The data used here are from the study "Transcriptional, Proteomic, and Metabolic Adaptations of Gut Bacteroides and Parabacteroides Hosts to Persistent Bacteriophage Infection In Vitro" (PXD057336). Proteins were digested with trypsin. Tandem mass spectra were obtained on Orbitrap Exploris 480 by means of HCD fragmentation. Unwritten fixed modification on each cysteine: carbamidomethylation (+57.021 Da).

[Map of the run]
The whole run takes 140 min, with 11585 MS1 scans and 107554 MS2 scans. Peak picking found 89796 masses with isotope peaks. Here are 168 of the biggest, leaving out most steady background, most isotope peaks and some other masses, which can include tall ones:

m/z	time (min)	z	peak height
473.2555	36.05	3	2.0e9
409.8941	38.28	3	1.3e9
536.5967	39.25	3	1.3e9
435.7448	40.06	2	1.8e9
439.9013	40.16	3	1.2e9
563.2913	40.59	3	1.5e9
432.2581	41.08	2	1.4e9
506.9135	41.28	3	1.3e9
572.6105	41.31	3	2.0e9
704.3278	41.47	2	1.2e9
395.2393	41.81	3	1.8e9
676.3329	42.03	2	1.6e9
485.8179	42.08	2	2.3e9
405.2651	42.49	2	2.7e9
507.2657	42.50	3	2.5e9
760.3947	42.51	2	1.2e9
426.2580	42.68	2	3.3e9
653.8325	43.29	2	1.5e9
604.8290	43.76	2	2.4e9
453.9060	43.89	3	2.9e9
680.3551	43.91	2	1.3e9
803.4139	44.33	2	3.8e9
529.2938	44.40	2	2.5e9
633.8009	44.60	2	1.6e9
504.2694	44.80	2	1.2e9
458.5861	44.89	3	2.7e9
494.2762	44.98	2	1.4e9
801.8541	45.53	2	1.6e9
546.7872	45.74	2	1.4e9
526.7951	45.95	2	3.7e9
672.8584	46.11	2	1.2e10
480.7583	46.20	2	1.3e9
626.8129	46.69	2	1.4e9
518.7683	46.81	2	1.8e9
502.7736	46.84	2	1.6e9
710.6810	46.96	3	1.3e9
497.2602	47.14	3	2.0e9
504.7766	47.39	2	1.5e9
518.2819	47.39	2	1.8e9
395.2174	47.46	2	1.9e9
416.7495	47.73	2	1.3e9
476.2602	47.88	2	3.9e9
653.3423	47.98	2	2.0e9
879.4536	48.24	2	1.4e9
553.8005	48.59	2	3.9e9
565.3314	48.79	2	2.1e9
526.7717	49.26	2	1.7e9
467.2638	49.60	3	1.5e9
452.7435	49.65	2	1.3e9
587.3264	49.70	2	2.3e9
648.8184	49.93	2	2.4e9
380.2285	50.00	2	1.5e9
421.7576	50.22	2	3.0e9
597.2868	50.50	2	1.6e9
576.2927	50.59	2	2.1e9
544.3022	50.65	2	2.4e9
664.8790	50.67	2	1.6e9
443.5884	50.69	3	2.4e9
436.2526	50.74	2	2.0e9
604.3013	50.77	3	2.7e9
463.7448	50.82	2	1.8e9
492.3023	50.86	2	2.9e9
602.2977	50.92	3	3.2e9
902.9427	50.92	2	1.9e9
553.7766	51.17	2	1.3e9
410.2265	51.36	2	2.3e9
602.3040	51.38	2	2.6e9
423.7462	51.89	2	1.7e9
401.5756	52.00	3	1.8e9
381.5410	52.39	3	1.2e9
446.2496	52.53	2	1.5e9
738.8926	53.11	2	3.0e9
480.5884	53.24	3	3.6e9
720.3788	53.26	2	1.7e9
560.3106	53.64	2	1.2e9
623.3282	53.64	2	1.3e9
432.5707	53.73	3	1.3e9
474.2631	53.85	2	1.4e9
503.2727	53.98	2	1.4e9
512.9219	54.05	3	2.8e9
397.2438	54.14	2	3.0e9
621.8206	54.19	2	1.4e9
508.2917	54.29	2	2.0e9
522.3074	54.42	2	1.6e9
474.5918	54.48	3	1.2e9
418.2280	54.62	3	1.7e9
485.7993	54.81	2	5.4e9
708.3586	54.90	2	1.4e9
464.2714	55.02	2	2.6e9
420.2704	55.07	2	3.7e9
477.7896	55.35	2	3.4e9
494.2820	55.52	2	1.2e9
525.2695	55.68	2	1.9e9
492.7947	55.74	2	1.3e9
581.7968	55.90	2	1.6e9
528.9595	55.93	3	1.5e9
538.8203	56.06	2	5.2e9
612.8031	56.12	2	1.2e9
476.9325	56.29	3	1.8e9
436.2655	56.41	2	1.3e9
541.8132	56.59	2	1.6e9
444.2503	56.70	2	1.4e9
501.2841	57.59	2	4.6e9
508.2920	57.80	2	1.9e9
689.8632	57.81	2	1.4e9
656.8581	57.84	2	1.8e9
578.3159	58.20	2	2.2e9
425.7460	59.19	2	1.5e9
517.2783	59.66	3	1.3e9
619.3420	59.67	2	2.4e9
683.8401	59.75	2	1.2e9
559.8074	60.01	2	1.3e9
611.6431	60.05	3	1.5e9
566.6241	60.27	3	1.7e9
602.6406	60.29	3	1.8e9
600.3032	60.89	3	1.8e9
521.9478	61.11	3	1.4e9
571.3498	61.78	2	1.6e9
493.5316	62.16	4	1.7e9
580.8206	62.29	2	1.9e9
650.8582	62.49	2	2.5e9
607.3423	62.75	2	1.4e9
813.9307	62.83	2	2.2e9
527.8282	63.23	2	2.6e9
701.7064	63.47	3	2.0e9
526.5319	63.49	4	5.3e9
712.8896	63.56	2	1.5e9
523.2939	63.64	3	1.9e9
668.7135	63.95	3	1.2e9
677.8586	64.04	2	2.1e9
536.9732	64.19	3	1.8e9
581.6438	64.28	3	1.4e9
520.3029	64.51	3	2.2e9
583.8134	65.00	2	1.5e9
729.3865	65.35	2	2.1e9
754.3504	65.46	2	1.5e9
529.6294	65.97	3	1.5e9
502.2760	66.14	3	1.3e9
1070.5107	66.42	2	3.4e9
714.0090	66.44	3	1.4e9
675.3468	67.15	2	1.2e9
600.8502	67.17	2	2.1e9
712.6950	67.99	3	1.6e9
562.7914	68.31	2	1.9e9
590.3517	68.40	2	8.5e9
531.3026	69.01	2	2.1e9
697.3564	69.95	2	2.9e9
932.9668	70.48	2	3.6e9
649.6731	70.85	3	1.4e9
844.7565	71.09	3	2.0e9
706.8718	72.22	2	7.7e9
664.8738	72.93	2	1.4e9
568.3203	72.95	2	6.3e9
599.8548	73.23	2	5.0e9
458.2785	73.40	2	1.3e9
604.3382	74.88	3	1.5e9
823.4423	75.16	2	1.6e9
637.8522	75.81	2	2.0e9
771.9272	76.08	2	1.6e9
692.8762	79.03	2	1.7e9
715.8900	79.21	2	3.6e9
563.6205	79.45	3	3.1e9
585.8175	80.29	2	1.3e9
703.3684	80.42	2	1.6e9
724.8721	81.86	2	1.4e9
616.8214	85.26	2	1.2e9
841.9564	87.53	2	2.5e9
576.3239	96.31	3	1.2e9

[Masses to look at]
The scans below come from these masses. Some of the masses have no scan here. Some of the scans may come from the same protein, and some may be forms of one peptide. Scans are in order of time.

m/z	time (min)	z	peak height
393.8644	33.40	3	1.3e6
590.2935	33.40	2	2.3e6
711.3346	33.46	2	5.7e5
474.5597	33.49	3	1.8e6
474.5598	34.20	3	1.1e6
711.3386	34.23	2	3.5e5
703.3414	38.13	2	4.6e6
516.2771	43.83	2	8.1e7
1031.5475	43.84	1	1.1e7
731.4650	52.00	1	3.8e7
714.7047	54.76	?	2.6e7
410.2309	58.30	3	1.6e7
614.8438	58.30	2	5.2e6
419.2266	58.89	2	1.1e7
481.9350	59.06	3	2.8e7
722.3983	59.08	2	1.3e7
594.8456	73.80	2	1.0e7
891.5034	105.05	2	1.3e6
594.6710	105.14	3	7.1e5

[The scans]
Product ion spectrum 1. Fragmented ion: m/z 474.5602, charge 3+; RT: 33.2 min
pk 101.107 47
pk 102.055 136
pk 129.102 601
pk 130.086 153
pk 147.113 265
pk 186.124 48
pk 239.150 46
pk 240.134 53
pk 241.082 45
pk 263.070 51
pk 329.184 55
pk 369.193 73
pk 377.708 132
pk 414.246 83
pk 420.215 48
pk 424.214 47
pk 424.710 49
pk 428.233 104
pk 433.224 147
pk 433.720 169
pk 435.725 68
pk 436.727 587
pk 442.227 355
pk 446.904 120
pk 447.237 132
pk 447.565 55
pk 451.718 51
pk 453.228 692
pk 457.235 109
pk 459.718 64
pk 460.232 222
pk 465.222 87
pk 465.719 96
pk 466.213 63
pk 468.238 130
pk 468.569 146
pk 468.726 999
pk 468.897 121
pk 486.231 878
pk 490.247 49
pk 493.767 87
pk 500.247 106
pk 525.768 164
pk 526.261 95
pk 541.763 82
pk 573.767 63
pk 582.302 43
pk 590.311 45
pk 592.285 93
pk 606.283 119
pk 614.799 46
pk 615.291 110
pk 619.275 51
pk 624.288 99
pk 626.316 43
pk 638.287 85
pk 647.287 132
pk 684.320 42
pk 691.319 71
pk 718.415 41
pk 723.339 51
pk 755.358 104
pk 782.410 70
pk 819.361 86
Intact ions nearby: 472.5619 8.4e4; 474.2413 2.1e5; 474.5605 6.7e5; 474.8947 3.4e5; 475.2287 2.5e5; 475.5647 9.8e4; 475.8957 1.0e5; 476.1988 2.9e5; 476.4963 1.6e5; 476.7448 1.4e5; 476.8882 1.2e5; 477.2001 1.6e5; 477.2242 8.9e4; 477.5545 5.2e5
Ion assignments: 147.113 = y1 +K, 468.726 = y7^2, 486.231 = b4, 435.725 = b7^2 +LRD, 500.247 = b8^2 +E, 573.767 = b9^2 +M(+15.99), 638.287 = b10^2 +E, 129.102 = y1-18, 130.086 = y1-17, 436.727 = y7-64^2, 459.718 = y7-18^2, 239.150 = b2-17, 453.228 = p-64^3, 101.107 = Imm-K, 102.055 = Imm-E
First choice: VRDDLRDEM(+15.99)EK, probability 0.99
Protein: AcrB/AcrD/AcrF family protein (DWX27_21250, A0AAQ0LJA6, Bacteroides intestinalis)

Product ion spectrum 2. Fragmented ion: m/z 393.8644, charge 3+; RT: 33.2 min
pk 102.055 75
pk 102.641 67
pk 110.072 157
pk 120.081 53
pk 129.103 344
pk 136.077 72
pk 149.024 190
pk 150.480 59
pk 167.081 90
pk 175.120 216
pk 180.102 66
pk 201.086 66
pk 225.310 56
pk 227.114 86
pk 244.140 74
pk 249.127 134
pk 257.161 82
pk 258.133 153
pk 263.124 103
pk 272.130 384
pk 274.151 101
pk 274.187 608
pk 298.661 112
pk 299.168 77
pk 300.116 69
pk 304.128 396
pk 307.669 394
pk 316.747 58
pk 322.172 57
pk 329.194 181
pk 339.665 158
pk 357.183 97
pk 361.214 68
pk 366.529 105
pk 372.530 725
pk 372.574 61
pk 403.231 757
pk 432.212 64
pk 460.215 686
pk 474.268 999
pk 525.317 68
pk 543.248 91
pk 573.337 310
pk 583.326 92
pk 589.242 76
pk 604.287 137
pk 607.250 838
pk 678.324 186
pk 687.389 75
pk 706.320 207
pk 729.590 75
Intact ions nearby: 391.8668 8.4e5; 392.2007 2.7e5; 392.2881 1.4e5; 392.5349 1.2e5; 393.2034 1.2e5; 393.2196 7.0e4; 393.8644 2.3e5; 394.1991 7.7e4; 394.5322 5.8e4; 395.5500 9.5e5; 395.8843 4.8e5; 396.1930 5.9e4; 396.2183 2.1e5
Ion assignments: 175.120 = y1 +R, 274.187 = y2 +V, 403.231 = y3 +E, 474.268 = y4 +A, 573.337 = y5 +V, 244.140 = b2 +SR, 460.215 = b4 +SE, 607.250 = b5 +M(+15.99), 304.128 = b5^2, 706.320 = b6 +V, 257.161 = y2-17, 227.114 = b2-17, 589.242 = b5-18, 678.324 = a6, 372.530 = p-64^3, 201.086 = int. AE, 102.055 = Imm-E
First choice: SRSEM(+15.99)VAEVR, probability 0.99
Protein: AcrB/AcrD/AcrF family protein (DWX27_21250, A0AAQ0LJA6, Bacteroides intestinalis)

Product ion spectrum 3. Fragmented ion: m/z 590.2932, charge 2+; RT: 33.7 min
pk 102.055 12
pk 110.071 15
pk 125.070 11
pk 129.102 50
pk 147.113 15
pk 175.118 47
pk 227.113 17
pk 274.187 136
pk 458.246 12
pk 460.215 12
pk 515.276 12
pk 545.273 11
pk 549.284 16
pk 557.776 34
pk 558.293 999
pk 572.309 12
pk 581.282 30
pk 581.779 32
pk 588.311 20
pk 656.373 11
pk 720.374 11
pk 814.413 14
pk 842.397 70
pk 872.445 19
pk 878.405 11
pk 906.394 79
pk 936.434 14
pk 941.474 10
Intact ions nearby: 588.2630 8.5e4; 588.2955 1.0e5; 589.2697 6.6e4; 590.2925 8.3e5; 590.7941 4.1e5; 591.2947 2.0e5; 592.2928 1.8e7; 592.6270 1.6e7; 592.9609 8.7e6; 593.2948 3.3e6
Same neutral mass as scan 2, at another charge and at about the same time. Shared peaks include scan 2's b4, y1 and y2.
Ion assignments: 175.118 = y1 +R, 274.187 = y2 +V, 720.374 = y6, 936.434 = y8 +SE, 460.215 = b4, 906.394 = b8, 656.373 = y6-64, 872.445 = y8-64, 227.113 = b2-17, 842.397 = b8-64, 878.405 = a8, 558.293 = p-64^2, 581.282 = p-18^2, 581.779 = p-17^2, 102.055 = Imm-E
First choice: SRSEM(+15.99)VAEVR, probability 0.90
Protein: AcrB/AcrD/AcrF family protein (DWX27_21250, A0AAQ0LJA6, Bacteroides intestinalis)

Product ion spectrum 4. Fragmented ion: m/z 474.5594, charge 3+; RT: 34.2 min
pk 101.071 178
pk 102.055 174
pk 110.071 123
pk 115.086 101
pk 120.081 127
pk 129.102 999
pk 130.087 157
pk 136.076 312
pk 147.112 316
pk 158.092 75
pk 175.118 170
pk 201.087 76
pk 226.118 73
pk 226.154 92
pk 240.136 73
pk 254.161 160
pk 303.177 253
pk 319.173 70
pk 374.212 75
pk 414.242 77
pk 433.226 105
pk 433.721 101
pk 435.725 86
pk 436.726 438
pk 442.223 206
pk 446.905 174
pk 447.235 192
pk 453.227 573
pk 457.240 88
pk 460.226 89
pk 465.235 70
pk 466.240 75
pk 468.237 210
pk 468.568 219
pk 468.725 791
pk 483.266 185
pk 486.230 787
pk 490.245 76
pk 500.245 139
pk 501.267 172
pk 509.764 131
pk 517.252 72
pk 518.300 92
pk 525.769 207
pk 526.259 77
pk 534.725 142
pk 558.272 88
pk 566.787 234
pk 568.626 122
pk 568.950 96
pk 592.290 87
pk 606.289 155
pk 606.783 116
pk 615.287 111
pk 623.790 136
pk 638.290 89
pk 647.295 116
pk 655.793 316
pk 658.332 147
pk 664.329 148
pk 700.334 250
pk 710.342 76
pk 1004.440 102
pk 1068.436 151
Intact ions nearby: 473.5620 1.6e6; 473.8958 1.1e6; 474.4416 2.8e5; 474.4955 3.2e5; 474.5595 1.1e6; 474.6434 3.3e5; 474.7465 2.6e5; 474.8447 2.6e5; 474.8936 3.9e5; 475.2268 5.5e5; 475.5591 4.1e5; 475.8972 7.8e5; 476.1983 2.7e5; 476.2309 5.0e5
The same precursor as scan 1. The peaks in common include that scan's b4, b7^2, b8^2, b10^2, y1 and y7^2.
Ion assignments: 147.112 = y1 +K, 468.725 = y7^2, 486.230 = b4, 435.725 = b7^2 +LRD, 500.245 = b8^2 +E, 638.290 = b10^2 +M(+15.99)E, 129.102 = y1-18, 130.087 = y1-17, 436.726 = y7-64^2, 120.081 = b2-17^2, 453.227 = p-64^3, 102.055 = Imm-E
First choice: VRDDLRDEM(+15.99)EK, probability 0.90
Protein: AcrB/AcrD/AcrF family protein (DWX27_21250, A0AAQ0LJA6, Bacteroides intestinalis)

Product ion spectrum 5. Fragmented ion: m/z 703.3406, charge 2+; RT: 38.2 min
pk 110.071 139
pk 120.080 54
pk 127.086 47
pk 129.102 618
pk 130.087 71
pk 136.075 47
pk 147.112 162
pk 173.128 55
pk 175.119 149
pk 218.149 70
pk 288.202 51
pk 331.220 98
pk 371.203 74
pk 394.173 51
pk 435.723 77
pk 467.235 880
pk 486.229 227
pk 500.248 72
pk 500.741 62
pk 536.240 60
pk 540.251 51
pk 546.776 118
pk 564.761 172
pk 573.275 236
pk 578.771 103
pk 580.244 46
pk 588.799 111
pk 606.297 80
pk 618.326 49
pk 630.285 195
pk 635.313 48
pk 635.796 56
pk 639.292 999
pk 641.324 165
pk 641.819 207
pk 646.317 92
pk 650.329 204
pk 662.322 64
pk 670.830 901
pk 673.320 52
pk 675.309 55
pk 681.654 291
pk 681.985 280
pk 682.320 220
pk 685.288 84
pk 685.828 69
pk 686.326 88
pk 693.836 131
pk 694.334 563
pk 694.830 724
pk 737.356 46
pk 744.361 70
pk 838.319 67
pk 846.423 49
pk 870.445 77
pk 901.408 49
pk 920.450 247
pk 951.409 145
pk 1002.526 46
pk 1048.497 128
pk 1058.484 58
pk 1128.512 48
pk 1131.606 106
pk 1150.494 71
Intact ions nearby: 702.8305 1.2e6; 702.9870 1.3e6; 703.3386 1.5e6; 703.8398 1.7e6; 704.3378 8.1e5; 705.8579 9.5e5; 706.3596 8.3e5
Against scan 4, the neutral mass is about 15.99 Da lighter. Recurring here: that scan's b4, b7^2, b8^2 and y1. Shifted by that mass, divided by the ion's charge: scan 4's b10^2 to 630.285.
Ion assignments: 147.112 = y1 +K, 536.240 = y4 +EME, 920.450 = y7 +LRD, 1150.494 = y9 +DD, 371.203 = b3 +VRD, 486.229 = b4 +D, 870.445 = b7 +LRD, 435.723 = b7^2, 500.248 = b8^2 +E, 630.285 = b10^2 +ME, 129.102 = y1-18, 130.087 = y1-17, 694.334 = p-18^2, 694.830 = p-17^2
First choice: VRDDLRDEMEK, probability 0.98
Protein: AcrB/AcrD/AcrF family protein (DWX27_21250, A0AAQ0LJA6, Bacteroides intestinalis)

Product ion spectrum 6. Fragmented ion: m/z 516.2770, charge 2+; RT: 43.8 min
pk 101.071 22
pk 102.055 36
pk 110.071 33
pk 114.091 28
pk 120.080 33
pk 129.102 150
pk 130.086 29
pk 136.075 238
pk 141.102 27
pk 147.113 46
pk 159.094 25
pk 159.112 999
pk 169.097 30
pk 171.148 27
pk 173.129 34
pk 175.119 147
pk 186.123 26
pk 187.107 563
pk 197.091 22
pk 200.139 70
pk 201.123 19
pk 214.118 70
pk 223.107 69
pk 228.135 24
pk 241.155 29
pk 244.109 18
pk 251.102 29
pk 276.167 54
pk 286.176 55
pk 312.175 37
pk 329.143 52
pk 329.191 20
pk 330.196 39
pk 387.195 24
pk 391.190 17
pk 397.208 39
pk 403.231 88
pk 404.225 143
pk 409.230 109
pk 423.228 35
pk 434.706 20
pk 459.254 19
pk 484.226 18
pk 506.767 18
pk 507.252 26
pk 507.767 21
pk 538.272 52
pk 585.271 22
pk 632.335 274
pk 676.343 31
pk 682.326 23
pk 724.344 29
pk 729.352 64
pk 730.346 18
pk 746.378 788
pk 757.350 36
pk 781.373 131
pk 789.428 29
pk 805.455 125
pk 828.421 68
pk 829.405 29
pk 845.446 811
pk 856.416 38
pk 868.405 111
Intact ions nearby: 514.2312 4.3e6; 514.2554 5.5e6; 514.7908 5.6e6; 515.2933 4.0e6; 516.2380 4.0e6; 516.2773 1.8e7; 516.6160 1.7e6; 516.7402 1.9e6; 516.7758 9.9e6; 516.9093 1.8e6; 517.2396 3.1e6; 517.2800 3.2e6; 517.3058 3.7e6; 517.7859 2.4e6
Ion assignments: 175.119 = y1 +R, 276.167 = y2 +T, 404.225 = y3 +Q, 632.335 = y5 +DI, 746.378 = y6 +N, 845.446 = y7 +V, 423.228 = y7^2, 187.107 = b2 +SV, 286.176 = b3 +V, 387.195 = y3-17, 729.352 = y6-17, 828.421 = y7-17, 169.097 = b2-18, 159.112 = a2, 507.767 = p-17^2, 186.123 = int. VN-28, 214.118 = int. VN, 329.143 = int. VND, 101.071 = Imm-Q
First choice: SVVNDIQTR, probability 0.99
Protein: AcrB/AcrD/AcrF family protein (DWX27_21250, A0AAQ0LJA6, Bacteroides intestinalis)

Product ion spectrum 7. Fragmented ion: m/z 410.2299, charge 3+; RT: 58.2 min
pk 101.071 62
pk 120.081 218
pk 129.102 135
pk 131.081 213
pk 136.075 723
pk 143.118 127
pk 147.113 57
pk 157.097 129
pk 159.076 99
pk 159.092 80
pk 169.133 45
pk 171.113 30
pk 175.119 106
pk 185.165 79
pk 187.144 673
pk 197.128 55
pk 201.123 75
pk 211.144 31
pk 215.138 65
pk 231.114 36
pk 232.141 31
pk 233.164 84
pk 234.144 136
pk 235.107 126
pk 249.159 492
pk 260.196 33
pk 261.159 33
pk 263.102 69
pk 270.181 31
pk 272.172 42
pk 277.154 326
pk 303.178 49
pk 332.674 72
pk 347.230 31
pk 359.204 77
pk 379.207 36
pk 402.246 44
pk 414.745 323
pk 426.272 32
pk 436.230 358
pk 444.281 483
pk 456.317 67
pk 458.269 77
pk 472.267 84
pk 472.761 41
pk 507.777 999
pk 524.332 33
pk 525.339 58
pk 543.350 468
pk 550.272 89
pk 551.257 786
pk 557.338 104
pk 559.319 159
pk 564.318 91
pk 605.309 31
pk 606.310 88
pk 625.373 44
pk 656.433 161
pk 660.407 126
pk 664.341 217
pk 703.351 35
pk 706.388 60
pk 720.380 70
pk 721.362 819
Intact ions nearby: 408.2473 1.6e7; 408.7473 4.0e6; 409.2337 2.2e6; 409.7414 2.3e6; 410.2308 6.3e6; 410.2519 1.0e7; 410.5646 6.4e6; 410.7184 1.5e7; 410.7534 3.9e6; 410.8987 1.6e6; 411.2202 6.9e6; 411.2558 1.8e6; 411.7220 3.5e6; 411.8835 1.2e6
Ion assignments: 175.119 = y1 +R, 272.172 = y2 +P, 414.745 = y6^2, 507.777 = y8^2 +AD, 564.318 = y9^2 +I, 215.138 = b2 +TI, 524.332 = y4-17, 625.373 = y5-17, 197.128 = b2-18, 187.144 = a2, 159.092 = Imm-W
First choice: TIADWTIRPR, probability 0.99
Protein: AcrB/AcrD/AcrF family protein (DWX27_21250, A0AAQ0LJA6, Bacteroides intestinalis)
Apparently also in the isolation window: YLVPLSK/2 at m/z 410.25, with 147.113 = y1, 234.144 = y2, 277.154 = b2, 347.230 = y3, 444.281 = y4, 543.350 = y5, 656.433 = y6

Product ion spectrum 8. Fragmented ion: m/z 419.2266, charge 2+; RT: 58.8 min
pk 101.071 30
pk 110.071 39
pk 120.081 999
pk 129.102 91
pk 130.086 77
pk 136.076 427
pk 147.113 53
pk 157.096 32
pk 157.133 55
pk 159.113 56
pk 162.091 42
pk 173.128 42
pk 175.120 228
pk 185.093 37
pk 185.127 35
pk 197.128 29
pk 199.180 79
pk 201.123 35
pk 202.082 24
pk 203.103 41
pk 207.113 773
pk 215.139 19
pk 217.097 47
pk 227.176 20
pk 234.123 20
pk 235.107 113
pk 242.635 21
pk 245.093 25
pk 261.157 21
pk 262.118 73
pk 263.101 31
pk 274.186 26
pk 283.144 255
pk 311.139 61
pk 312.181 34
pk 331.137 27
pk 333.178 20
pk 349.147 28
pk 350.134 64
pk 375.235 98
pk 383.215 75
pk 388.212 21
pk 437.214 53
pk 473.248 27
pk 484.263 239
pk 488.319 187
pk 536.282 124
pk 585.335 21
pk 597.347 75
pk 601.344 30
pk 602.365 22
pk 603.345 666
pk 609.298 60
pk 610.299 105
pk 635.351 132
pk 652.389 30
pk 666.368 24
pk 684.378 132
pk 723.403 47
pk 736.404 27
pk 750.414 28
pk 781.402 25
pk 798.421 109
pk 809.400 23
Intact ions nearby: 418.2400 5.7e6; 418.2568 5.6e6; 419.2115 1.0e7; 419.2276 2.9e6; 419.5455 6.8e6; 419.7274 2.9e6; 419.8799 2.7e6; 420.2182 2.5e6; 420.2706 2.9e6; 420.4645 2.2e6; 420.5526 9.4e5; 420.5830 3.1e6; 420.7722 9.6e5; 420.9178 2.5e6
Ion assignments: 175.120 = y1 +R, 274.186 = y2 +V, 375.235 = y3 +T, 488.319 = y4 +L, 603.345 = y5 +D, 750.414 = y6 +F, 235.107 = b2 +SF, 350.134 = b3 +D, 585.335 = y5-18, 217.097 = b2-18, 207.113 = a2, 173.128 = int. TV-28, 197.128 = int. LT-18, 201.123 = int. TV, 215.139 = int. LT, 263.101 = int. FD, 120.081 = Imm-F
First choice: SFDLTVR, probability 0.95
Protein: AcrB/AcrD/AcrF family protein (DWX27_21250, A0AAQ0LJA6, Bacteroides intestinalis)
Apparently also in the isolation window: FYFNSLTAHR/3 at m/z 419.21, with 311.139 = b2, 383.215 = y3, 484.263 = y4, 597.347 = y5, 684.378 = y6, 798.421 = y7

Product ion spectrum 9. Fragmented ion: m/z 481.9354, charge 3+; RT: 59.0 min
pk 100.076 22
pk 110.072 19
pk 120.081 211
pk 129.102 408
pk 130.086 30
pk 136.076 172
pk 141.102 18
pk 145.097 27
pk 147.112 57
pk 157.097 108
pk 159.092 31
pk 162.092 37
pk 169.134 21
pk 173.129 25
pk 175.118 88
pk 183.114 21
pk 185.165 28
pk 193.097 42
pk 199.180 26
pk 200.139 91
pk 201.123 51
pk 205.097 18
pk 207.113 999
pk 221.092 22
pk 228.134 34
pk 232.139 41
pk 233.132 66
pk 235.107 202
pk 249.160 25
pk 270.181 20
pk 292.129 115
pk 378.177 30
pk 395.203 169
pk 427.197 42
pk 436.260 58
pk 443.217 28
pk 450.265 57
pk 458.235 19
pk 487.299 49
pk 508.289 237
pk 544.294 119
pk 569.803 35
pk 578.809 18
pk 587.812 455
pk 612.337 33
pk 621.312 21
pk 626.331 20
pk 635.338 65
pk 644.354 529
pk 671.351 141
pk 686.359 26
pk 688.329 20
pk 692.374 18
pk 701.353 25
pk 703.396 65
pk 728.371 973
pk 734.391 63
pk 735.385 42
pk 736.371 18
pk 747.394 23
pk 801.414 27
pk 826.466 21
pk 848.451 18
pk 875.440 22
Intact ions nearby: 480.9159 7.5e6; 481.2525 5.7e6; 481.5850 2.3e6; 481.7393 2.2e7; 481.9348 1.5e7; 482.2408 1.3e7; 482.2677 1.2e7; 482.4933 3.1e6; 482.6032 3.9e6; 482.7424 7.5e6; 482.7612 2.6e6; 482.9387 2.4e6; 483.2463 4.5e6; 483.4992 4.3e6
Ion assignments: 175.118 = y1 +R, 487.299 = y4 +QLA, 436.260 = y7^2 +RID, 544.294 = y9^2 +TD, 587.812 = y10^2 +S, 644.354 = y11^2 +L, 157.097 = b2 +GV, 270.181 = b3 +L, 635.338 = b12^2, 578.809 = y10-18^2, 626.331 = b12-18^2, 129.102 = a2
First choice: GVLSTDRIDQLAR, probability 0.99
Protein: AcrB/AcrD/AcrF family protein (DWX27_21250, A0AAQ0LJA6, Bacteroides intestinalis)
Apparently also in the isolation window: SFGYIYGR/2 at m/z 481.74, with 232.139 = y2, 235.107 = b2, 292.129 = b3, 395.203 = y3, 508.289 = y4, 671.351 = y5, 728.371 = y6, 875.440 = y7

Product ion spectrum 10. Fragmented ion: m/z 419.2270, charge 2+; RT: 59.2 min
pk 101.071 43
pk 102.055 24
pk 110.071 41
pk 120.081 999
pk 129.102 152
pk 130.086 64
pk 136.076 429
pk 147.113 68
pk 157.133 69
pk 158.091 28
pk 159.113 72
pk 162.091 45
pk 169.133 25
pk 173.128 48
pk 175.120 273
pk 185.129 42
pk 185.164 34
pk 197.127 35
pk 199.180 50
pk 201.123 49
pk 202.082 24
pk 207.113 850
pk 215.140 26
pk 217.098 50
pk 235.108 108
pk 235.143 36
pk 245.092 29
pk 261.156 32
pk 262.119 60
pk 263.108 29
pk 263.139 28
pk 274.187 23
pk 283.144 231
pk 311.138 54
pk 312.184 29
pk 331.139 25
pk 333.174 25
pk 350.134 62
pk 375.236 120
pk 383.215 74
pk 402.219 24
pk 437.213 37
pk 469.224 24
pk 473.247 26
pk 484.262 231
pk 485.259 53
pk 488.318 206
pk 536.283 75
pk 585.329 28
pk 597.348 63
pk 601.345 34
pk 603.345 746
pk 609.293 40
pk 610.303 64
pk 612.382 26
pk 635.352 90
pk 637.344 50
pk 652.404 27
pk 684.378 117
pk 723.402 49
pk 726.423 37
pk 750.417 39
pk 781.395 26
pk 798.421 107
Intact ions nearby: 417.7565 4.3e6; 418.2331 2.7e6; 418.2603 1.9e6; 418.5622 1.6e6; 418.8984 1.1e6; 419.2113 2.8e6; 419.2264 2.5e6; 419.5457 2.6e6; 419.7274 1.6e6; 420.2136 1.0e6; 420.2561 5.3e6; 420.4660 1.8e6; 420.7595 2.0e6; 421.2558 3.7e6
The same precursor as scan 8 and at about the same time. Shared peaks include scan 8's b2, b3, y1, y2, y3, y4, y5 and y6.
Ion assignments: 175.120 = y1 +R, 274.187 = y2 +V, 375.236 = y3 +T, 488.318 = y4 +L, 603.345 = y5 +D, 750.417 = y6 +F, 235.108 = b2 +SF, 350.134 = b3 +D, 158.091 = y1-17, 217.098 = b2-18, 207.113 = a2, 173.128 = int. TV-28, 197.127 = int. LT-18, 201.123 = int. TV, 215.140 = int. LT, 120.081 = Imm-F
First choice: SFDLTVR, probability 0.95
Protein: AcrB/AcrD/AcrF family protein (DWX27_21250, A0AAQ0LJA6, Bacteroides intestinalis)
Apparently also in the isolation window: FYFNSLTAHR/3 at m/z 419.21, with 311.138 = b2, 383.215 = y3, 484.262 = y4, 597.348 = y5, 684.378 = y6, 798.421 = y7

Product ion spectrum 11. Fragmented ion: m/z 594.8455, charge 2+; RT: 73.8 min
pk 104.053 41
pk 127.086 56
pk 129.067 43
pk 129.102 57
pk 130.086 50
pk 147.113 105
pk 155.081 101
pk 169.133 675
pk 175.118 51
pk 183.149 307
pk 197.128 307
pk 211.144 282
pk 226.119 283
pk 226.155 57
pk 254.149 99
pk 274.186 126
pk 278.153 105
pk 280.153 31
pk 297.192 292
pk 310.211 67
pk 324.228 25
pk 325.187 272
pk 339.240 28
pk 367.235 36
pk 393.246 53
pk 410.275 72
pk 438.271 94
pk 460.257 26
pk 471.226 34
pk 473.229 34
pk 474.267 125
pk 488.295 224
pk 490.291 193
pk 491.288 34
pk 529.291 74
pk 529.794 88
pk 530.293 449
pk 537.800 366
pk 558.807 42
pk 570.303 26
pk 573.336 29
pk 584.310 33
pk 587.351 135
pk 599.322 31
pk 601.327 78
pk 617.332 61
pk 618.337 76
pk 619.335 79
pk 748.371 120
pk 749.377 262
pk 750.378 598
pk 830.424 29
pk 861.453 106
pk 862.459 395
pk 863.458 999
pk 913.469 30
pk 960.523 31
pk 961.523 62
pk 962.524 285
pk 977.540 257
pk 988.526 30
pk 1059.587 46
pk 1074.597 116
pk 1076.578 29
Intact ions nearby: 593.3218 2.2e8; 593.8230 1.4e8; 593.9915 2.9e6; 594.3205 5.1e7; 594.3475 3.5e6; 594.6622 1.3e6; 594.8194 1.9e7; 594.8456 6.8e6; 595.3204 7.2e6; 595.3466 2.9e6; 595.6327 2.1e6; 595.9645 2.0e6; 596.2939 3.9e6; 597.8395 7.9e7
Ion assignments: 175.118 = y1 +R, 274.186 = y2 +V, 474.267 = y4 +AE, 587.351 = y5 +I, 977.540 = y8 +LNY, 1074.597 = y9 +P, 537.800 = y9^2, 211.144 = b2 +IP, 324.228 = b3 +L, 438.271 = b4 +N, 960.523 = y8-17, 529.291 = y9-17^2, 584.310 = b5-17, 183.149 = a2, 410.275 = a4, 325.187 = int. PLN, 529.794 = y9-17^2 iso1, 961.523 = y8-17 iso1
First choice: IPLNYIAEVR isolated at M+1, probability 0.99
Protein: AcrB/AcrD/AcrF family protein (DWX27_21250, A0AAQ0LJA6, Bacteroides intestinalis)

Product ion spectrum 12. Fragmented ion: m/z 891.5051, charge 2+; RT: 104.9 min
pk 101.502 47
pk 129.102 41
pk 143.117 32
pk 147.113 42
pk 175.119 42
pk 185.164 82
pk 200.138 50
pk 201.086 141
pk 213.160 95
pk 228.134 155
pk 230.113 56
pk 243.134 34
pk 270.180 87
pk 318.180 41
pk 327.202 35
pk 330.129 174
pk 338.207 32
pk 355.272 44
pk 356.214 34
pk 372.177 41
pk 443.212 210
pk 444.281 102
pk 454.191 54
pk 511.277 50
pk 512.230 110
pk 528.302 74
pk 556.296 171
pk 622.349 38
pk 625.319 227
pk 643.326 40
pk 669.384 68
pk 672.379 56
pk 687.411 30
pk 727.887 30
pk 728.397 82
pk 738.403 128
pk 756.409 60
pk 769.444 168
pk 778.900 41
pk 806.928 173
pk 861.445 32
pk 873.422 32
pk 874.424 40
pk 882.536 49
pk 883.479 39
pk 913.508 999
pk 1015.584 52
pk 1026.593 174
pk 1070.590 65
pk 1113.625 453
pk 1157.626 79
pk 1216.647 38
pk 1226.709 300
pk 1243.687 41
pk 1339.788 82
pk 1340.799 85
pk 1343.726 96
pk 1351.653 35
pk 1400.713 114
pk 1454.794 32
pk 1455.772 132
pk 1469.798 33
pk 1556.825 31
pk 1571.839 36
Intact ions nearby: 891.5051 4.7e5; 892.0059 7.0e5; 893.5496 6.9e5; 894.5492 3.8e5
Ion assignments: 175.119 = y1 +R, 687.411 = y6, 913.508 = y8 +PE, 1026.593 = y9 +I, 1113.625 = y10 +S, 1226.709 = y11 +L, 1339.788 = y12 +L, 201.086 = b2 +AE, 330.129 = b3 +E, 443.212 = b4 +L, 556.296 = b5 +L, 669.384 = b6 +L, 756.409 = b7 +S, 738.403 = b7-18, 528.302 = a5, 230.113 = int. QT, 243.134 = int. EL, 338.207 = int. ELL-18, 356.214 = int. ELL, 372.177 = int. EEL, 1340.799 = y12 iso1
First choice: AEELLLSIPEIQTVAR, probability 0.99
Protein: AcrB/AcrD/AcrF family protein (DWX27_21250, A0AAQ0LJA6, Bacteroides intestinalis)
Apparently also in the isolation window: VLGIGDASGMLPIDPVTK/2 at m/z 891.99, with 147.113 = y1, 213.160 = b2, 270.180 = b3, 444.281 = y4, 769.444 = y7, 1070.590 = y10, 1157.626 = y11, 1400.713 = y14

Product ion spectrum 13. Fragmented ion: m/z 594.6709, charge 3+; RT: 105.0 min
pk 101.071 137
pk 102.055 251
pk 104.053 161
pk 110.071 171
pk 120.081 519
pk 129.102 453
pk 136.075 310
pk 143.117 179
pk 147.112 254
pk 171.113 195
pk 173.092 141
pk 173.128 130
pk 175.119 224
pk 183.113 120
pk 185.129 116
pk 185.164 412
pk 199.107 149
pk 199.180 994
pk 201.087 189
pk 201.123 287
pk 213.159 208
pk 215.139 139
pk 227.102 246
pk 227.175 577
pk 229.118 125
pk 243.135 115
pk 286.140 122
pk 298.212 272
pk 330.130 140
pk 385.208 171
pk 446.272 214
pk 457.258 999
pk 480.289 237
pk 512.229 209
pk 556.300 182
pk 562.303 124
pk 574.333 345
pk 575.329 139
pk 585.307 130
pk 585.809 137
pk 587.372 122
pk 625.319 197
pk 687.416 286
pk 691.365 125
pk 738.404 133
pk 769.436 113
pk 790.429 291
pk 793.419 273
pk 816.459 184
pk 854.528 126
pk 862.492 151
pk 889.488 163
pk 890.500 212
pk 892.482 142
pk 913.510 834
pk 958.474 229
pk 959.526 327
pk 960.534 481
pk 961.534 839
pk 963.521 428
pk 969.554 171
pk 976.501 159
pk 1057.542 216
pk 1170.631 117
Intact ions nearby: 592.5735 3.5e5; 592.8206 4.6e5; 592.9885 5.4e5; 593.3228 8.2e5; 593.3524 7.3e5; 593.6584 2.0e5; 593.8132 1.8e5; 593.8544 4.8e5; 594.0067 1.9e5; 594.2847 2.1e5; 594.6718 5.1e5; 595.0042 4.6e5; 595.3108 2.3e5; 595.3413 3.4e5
Same neutral mass as scan 12, at another charge and at about the same time. Shared peaks include that scan's b2, b3, b5, y1, y6 and y8.
Ion assignments: 175.119 = y1 +R, 446.272 = y4 +TVA, 574.333 = y5 +Q, 687.416 = y6 +I, 816.459 = y7 +E, 913.510 = y8 +P, 457.258 = y8^2, 201.087 = b2 +AE, 330.130 = b3 +E, 556.300 = b5 +LL, 738.404 = b7-18, 173.092 = a2, 101.071 = Imm-Q, 102.055 = Imm-E
First choice: AEELLLSIPEIQTVAR, probability 0.99
Protein: AcrB/AcrD/AcrF family protein (DWX27_21250, A0AAQ0LJA6, Bacteroides intestinalis)

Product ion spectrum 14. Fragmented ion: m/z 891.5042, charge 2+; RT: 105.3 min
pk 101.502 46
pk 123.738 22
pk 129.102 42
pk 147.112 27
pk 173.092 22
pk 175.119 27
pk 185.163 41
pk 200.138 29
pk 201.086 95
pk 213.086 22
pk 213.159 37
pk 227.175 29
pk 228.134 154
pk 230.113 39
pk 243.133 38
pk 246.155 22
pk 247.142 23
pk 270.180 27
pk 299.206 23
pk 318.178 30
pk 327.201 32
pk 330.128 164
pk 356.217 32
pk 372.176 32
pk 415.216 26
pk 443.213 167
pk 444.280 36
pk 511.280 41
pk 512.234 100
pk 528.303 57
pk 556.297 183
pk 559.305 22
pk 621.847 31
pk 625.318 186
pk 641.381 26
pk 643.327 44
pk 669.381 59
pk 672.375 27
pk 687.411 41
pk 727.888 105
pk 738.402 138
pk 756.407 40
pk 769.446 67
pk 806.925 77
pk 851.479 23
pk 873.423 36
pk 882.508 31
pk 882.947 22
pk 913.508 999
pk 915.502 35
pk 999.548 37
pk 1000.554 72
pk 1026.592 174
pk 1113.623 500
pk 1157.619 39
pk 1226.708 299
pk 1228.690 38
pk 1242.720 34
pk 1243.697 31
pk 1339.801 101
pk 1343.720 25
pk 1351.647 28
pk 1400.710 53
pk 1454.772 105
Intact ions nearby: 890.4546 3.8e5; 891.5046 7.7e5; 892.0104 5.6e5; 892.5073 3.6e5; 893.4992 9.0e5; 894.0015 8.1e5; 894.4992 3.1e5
Same precursor as scan 12 and at about the same time. The peaks in common include scan 12's b7, y1, y6, y8, y9, y10, y11 and y12.
Ion assignments: 175.119 = y1 +R, 246.155 = y2 +A, 687.411 = y6, 913.508 = y8 +PE, 1026.592 = y9 +I, 1113.623 = y10 +S, 1226.708 = y11 +L, 1339.801 = y12 +L, 201.086 = b2 +AE, 330.128 = b3 +E, 443.213 = b4 +L, 556.297 = b5 +L, 669.381 = b6 +L, 756.407 = b7 +S, 738.402 = b7-18, 851.479 = b8-18, 173.092 = a2, 415.216 = a4, 528.303 = a5, 641.381 = a6, 227.175 = int. LL, 230.113 = int. QT, 243.133 = int. EL, 356.217 = int. ELL, 372.176 = int. EEL
First choice: AEELLLSIPEIQTVAR, probability 0.99
Protein: AcrB/AcrD/AcrF family protein (DWX27_21250, A0AAQ0LJA6, Bacteroides intestinalis)

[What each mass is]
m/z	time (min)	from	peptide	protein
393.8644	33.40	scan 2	SRSEM(+15.99)VAEVR	AcrB/AcrD/AcrF family protein (A0AAQ0LJA6)
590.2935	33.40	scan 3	SRSEM(+15.99)VAEVR	AcrB/AcrD/AcrF family protein (A0AAQ0LJA6)
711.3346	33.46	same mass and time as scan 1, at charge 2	VRDDLRDEM(+15.99)EK	AcrB/AcrD/AcrF family protein (A0AAQ0LJA6)
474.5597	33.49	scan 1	VRDDLRDEM(+15.99)EK	AcrB/AcrD/AcrF family protein (A0AAQ0LJA6)
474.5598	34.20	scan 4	VRDDLRDEM(+15.99)EK	AcrB/AcrD/AcrF family protein (A0AAQ0LJA6)
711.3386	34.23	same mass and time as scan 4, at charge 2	VRDDLRDEM(+15.99)EK	AcrB/AcrD/AcrF family protein (A0AAQ0LJA6)
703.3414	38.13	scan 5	VRDDLRDEMEK	AcrB/AcrD/AcrF family protein (A0AAQ0LJA6)
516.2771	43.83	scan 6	SVVNDIQTR	AcrB/AcrD/AcrF family protein (A0AAQ0LJA6)
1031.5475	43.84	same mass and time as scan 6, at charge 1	SVVNDIQTR	AcrB/AcrD/AcrF family protein (A0AAQ0LJA6)
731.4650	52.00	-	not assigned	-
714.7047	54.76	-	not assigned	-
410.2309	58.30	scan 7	TIADWTIRPR	AcrB/AcrD/AcrF family protein (A0AAQ0LJA6)
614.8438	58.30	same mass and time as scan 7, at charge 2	TIADWTIRPR	AcrB/AcrD/AcrF family protein (A0AAQ0LJA6)
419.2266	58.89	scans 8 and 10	SFDLTVR	AcrB/AcrD/AcrF family protein (A0AAQ0LJA6)
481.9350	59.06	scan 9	GVLSTDRIDQLAR	AcrB/AcrD/AcrF family protein (A0AAQ0LJA6)
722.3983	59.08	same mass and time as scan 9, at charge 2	GVLSTDRIDQLAR	AcrB/AcrD/AcrF family protein (A0AAQ0LJA6)
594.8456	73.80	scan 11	IPLNYIAEVR isolated at M+1	AcrB/AcrD/AcrF family protein (A0AAQ0LJA6)
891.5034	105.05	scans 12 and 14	AEELLLSIPEIQTVAR	AcrB/AcrD/AcrF family protein (A0AAQ0LJA6)
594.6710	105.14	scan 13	AEELLLSIPEIQTVAR	AcrB/AcrD/AcrF family protein (A0AAQ0LJA6)

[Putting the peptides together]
- Scans 1, 2, 3, 4, 5, 6, 7, 8, 9, 10, 11, 12, 13 and 14: 8 peptides of AcrB/AcrD/AcrF family protein (DWX27_21250, A0AAQ0LJA6, Bacteroides intestinalis). These scans cover residues 157-166, 232-244, 595-610, 639-648, 764-781, 795-804 and 834-842 of its 1034 residues.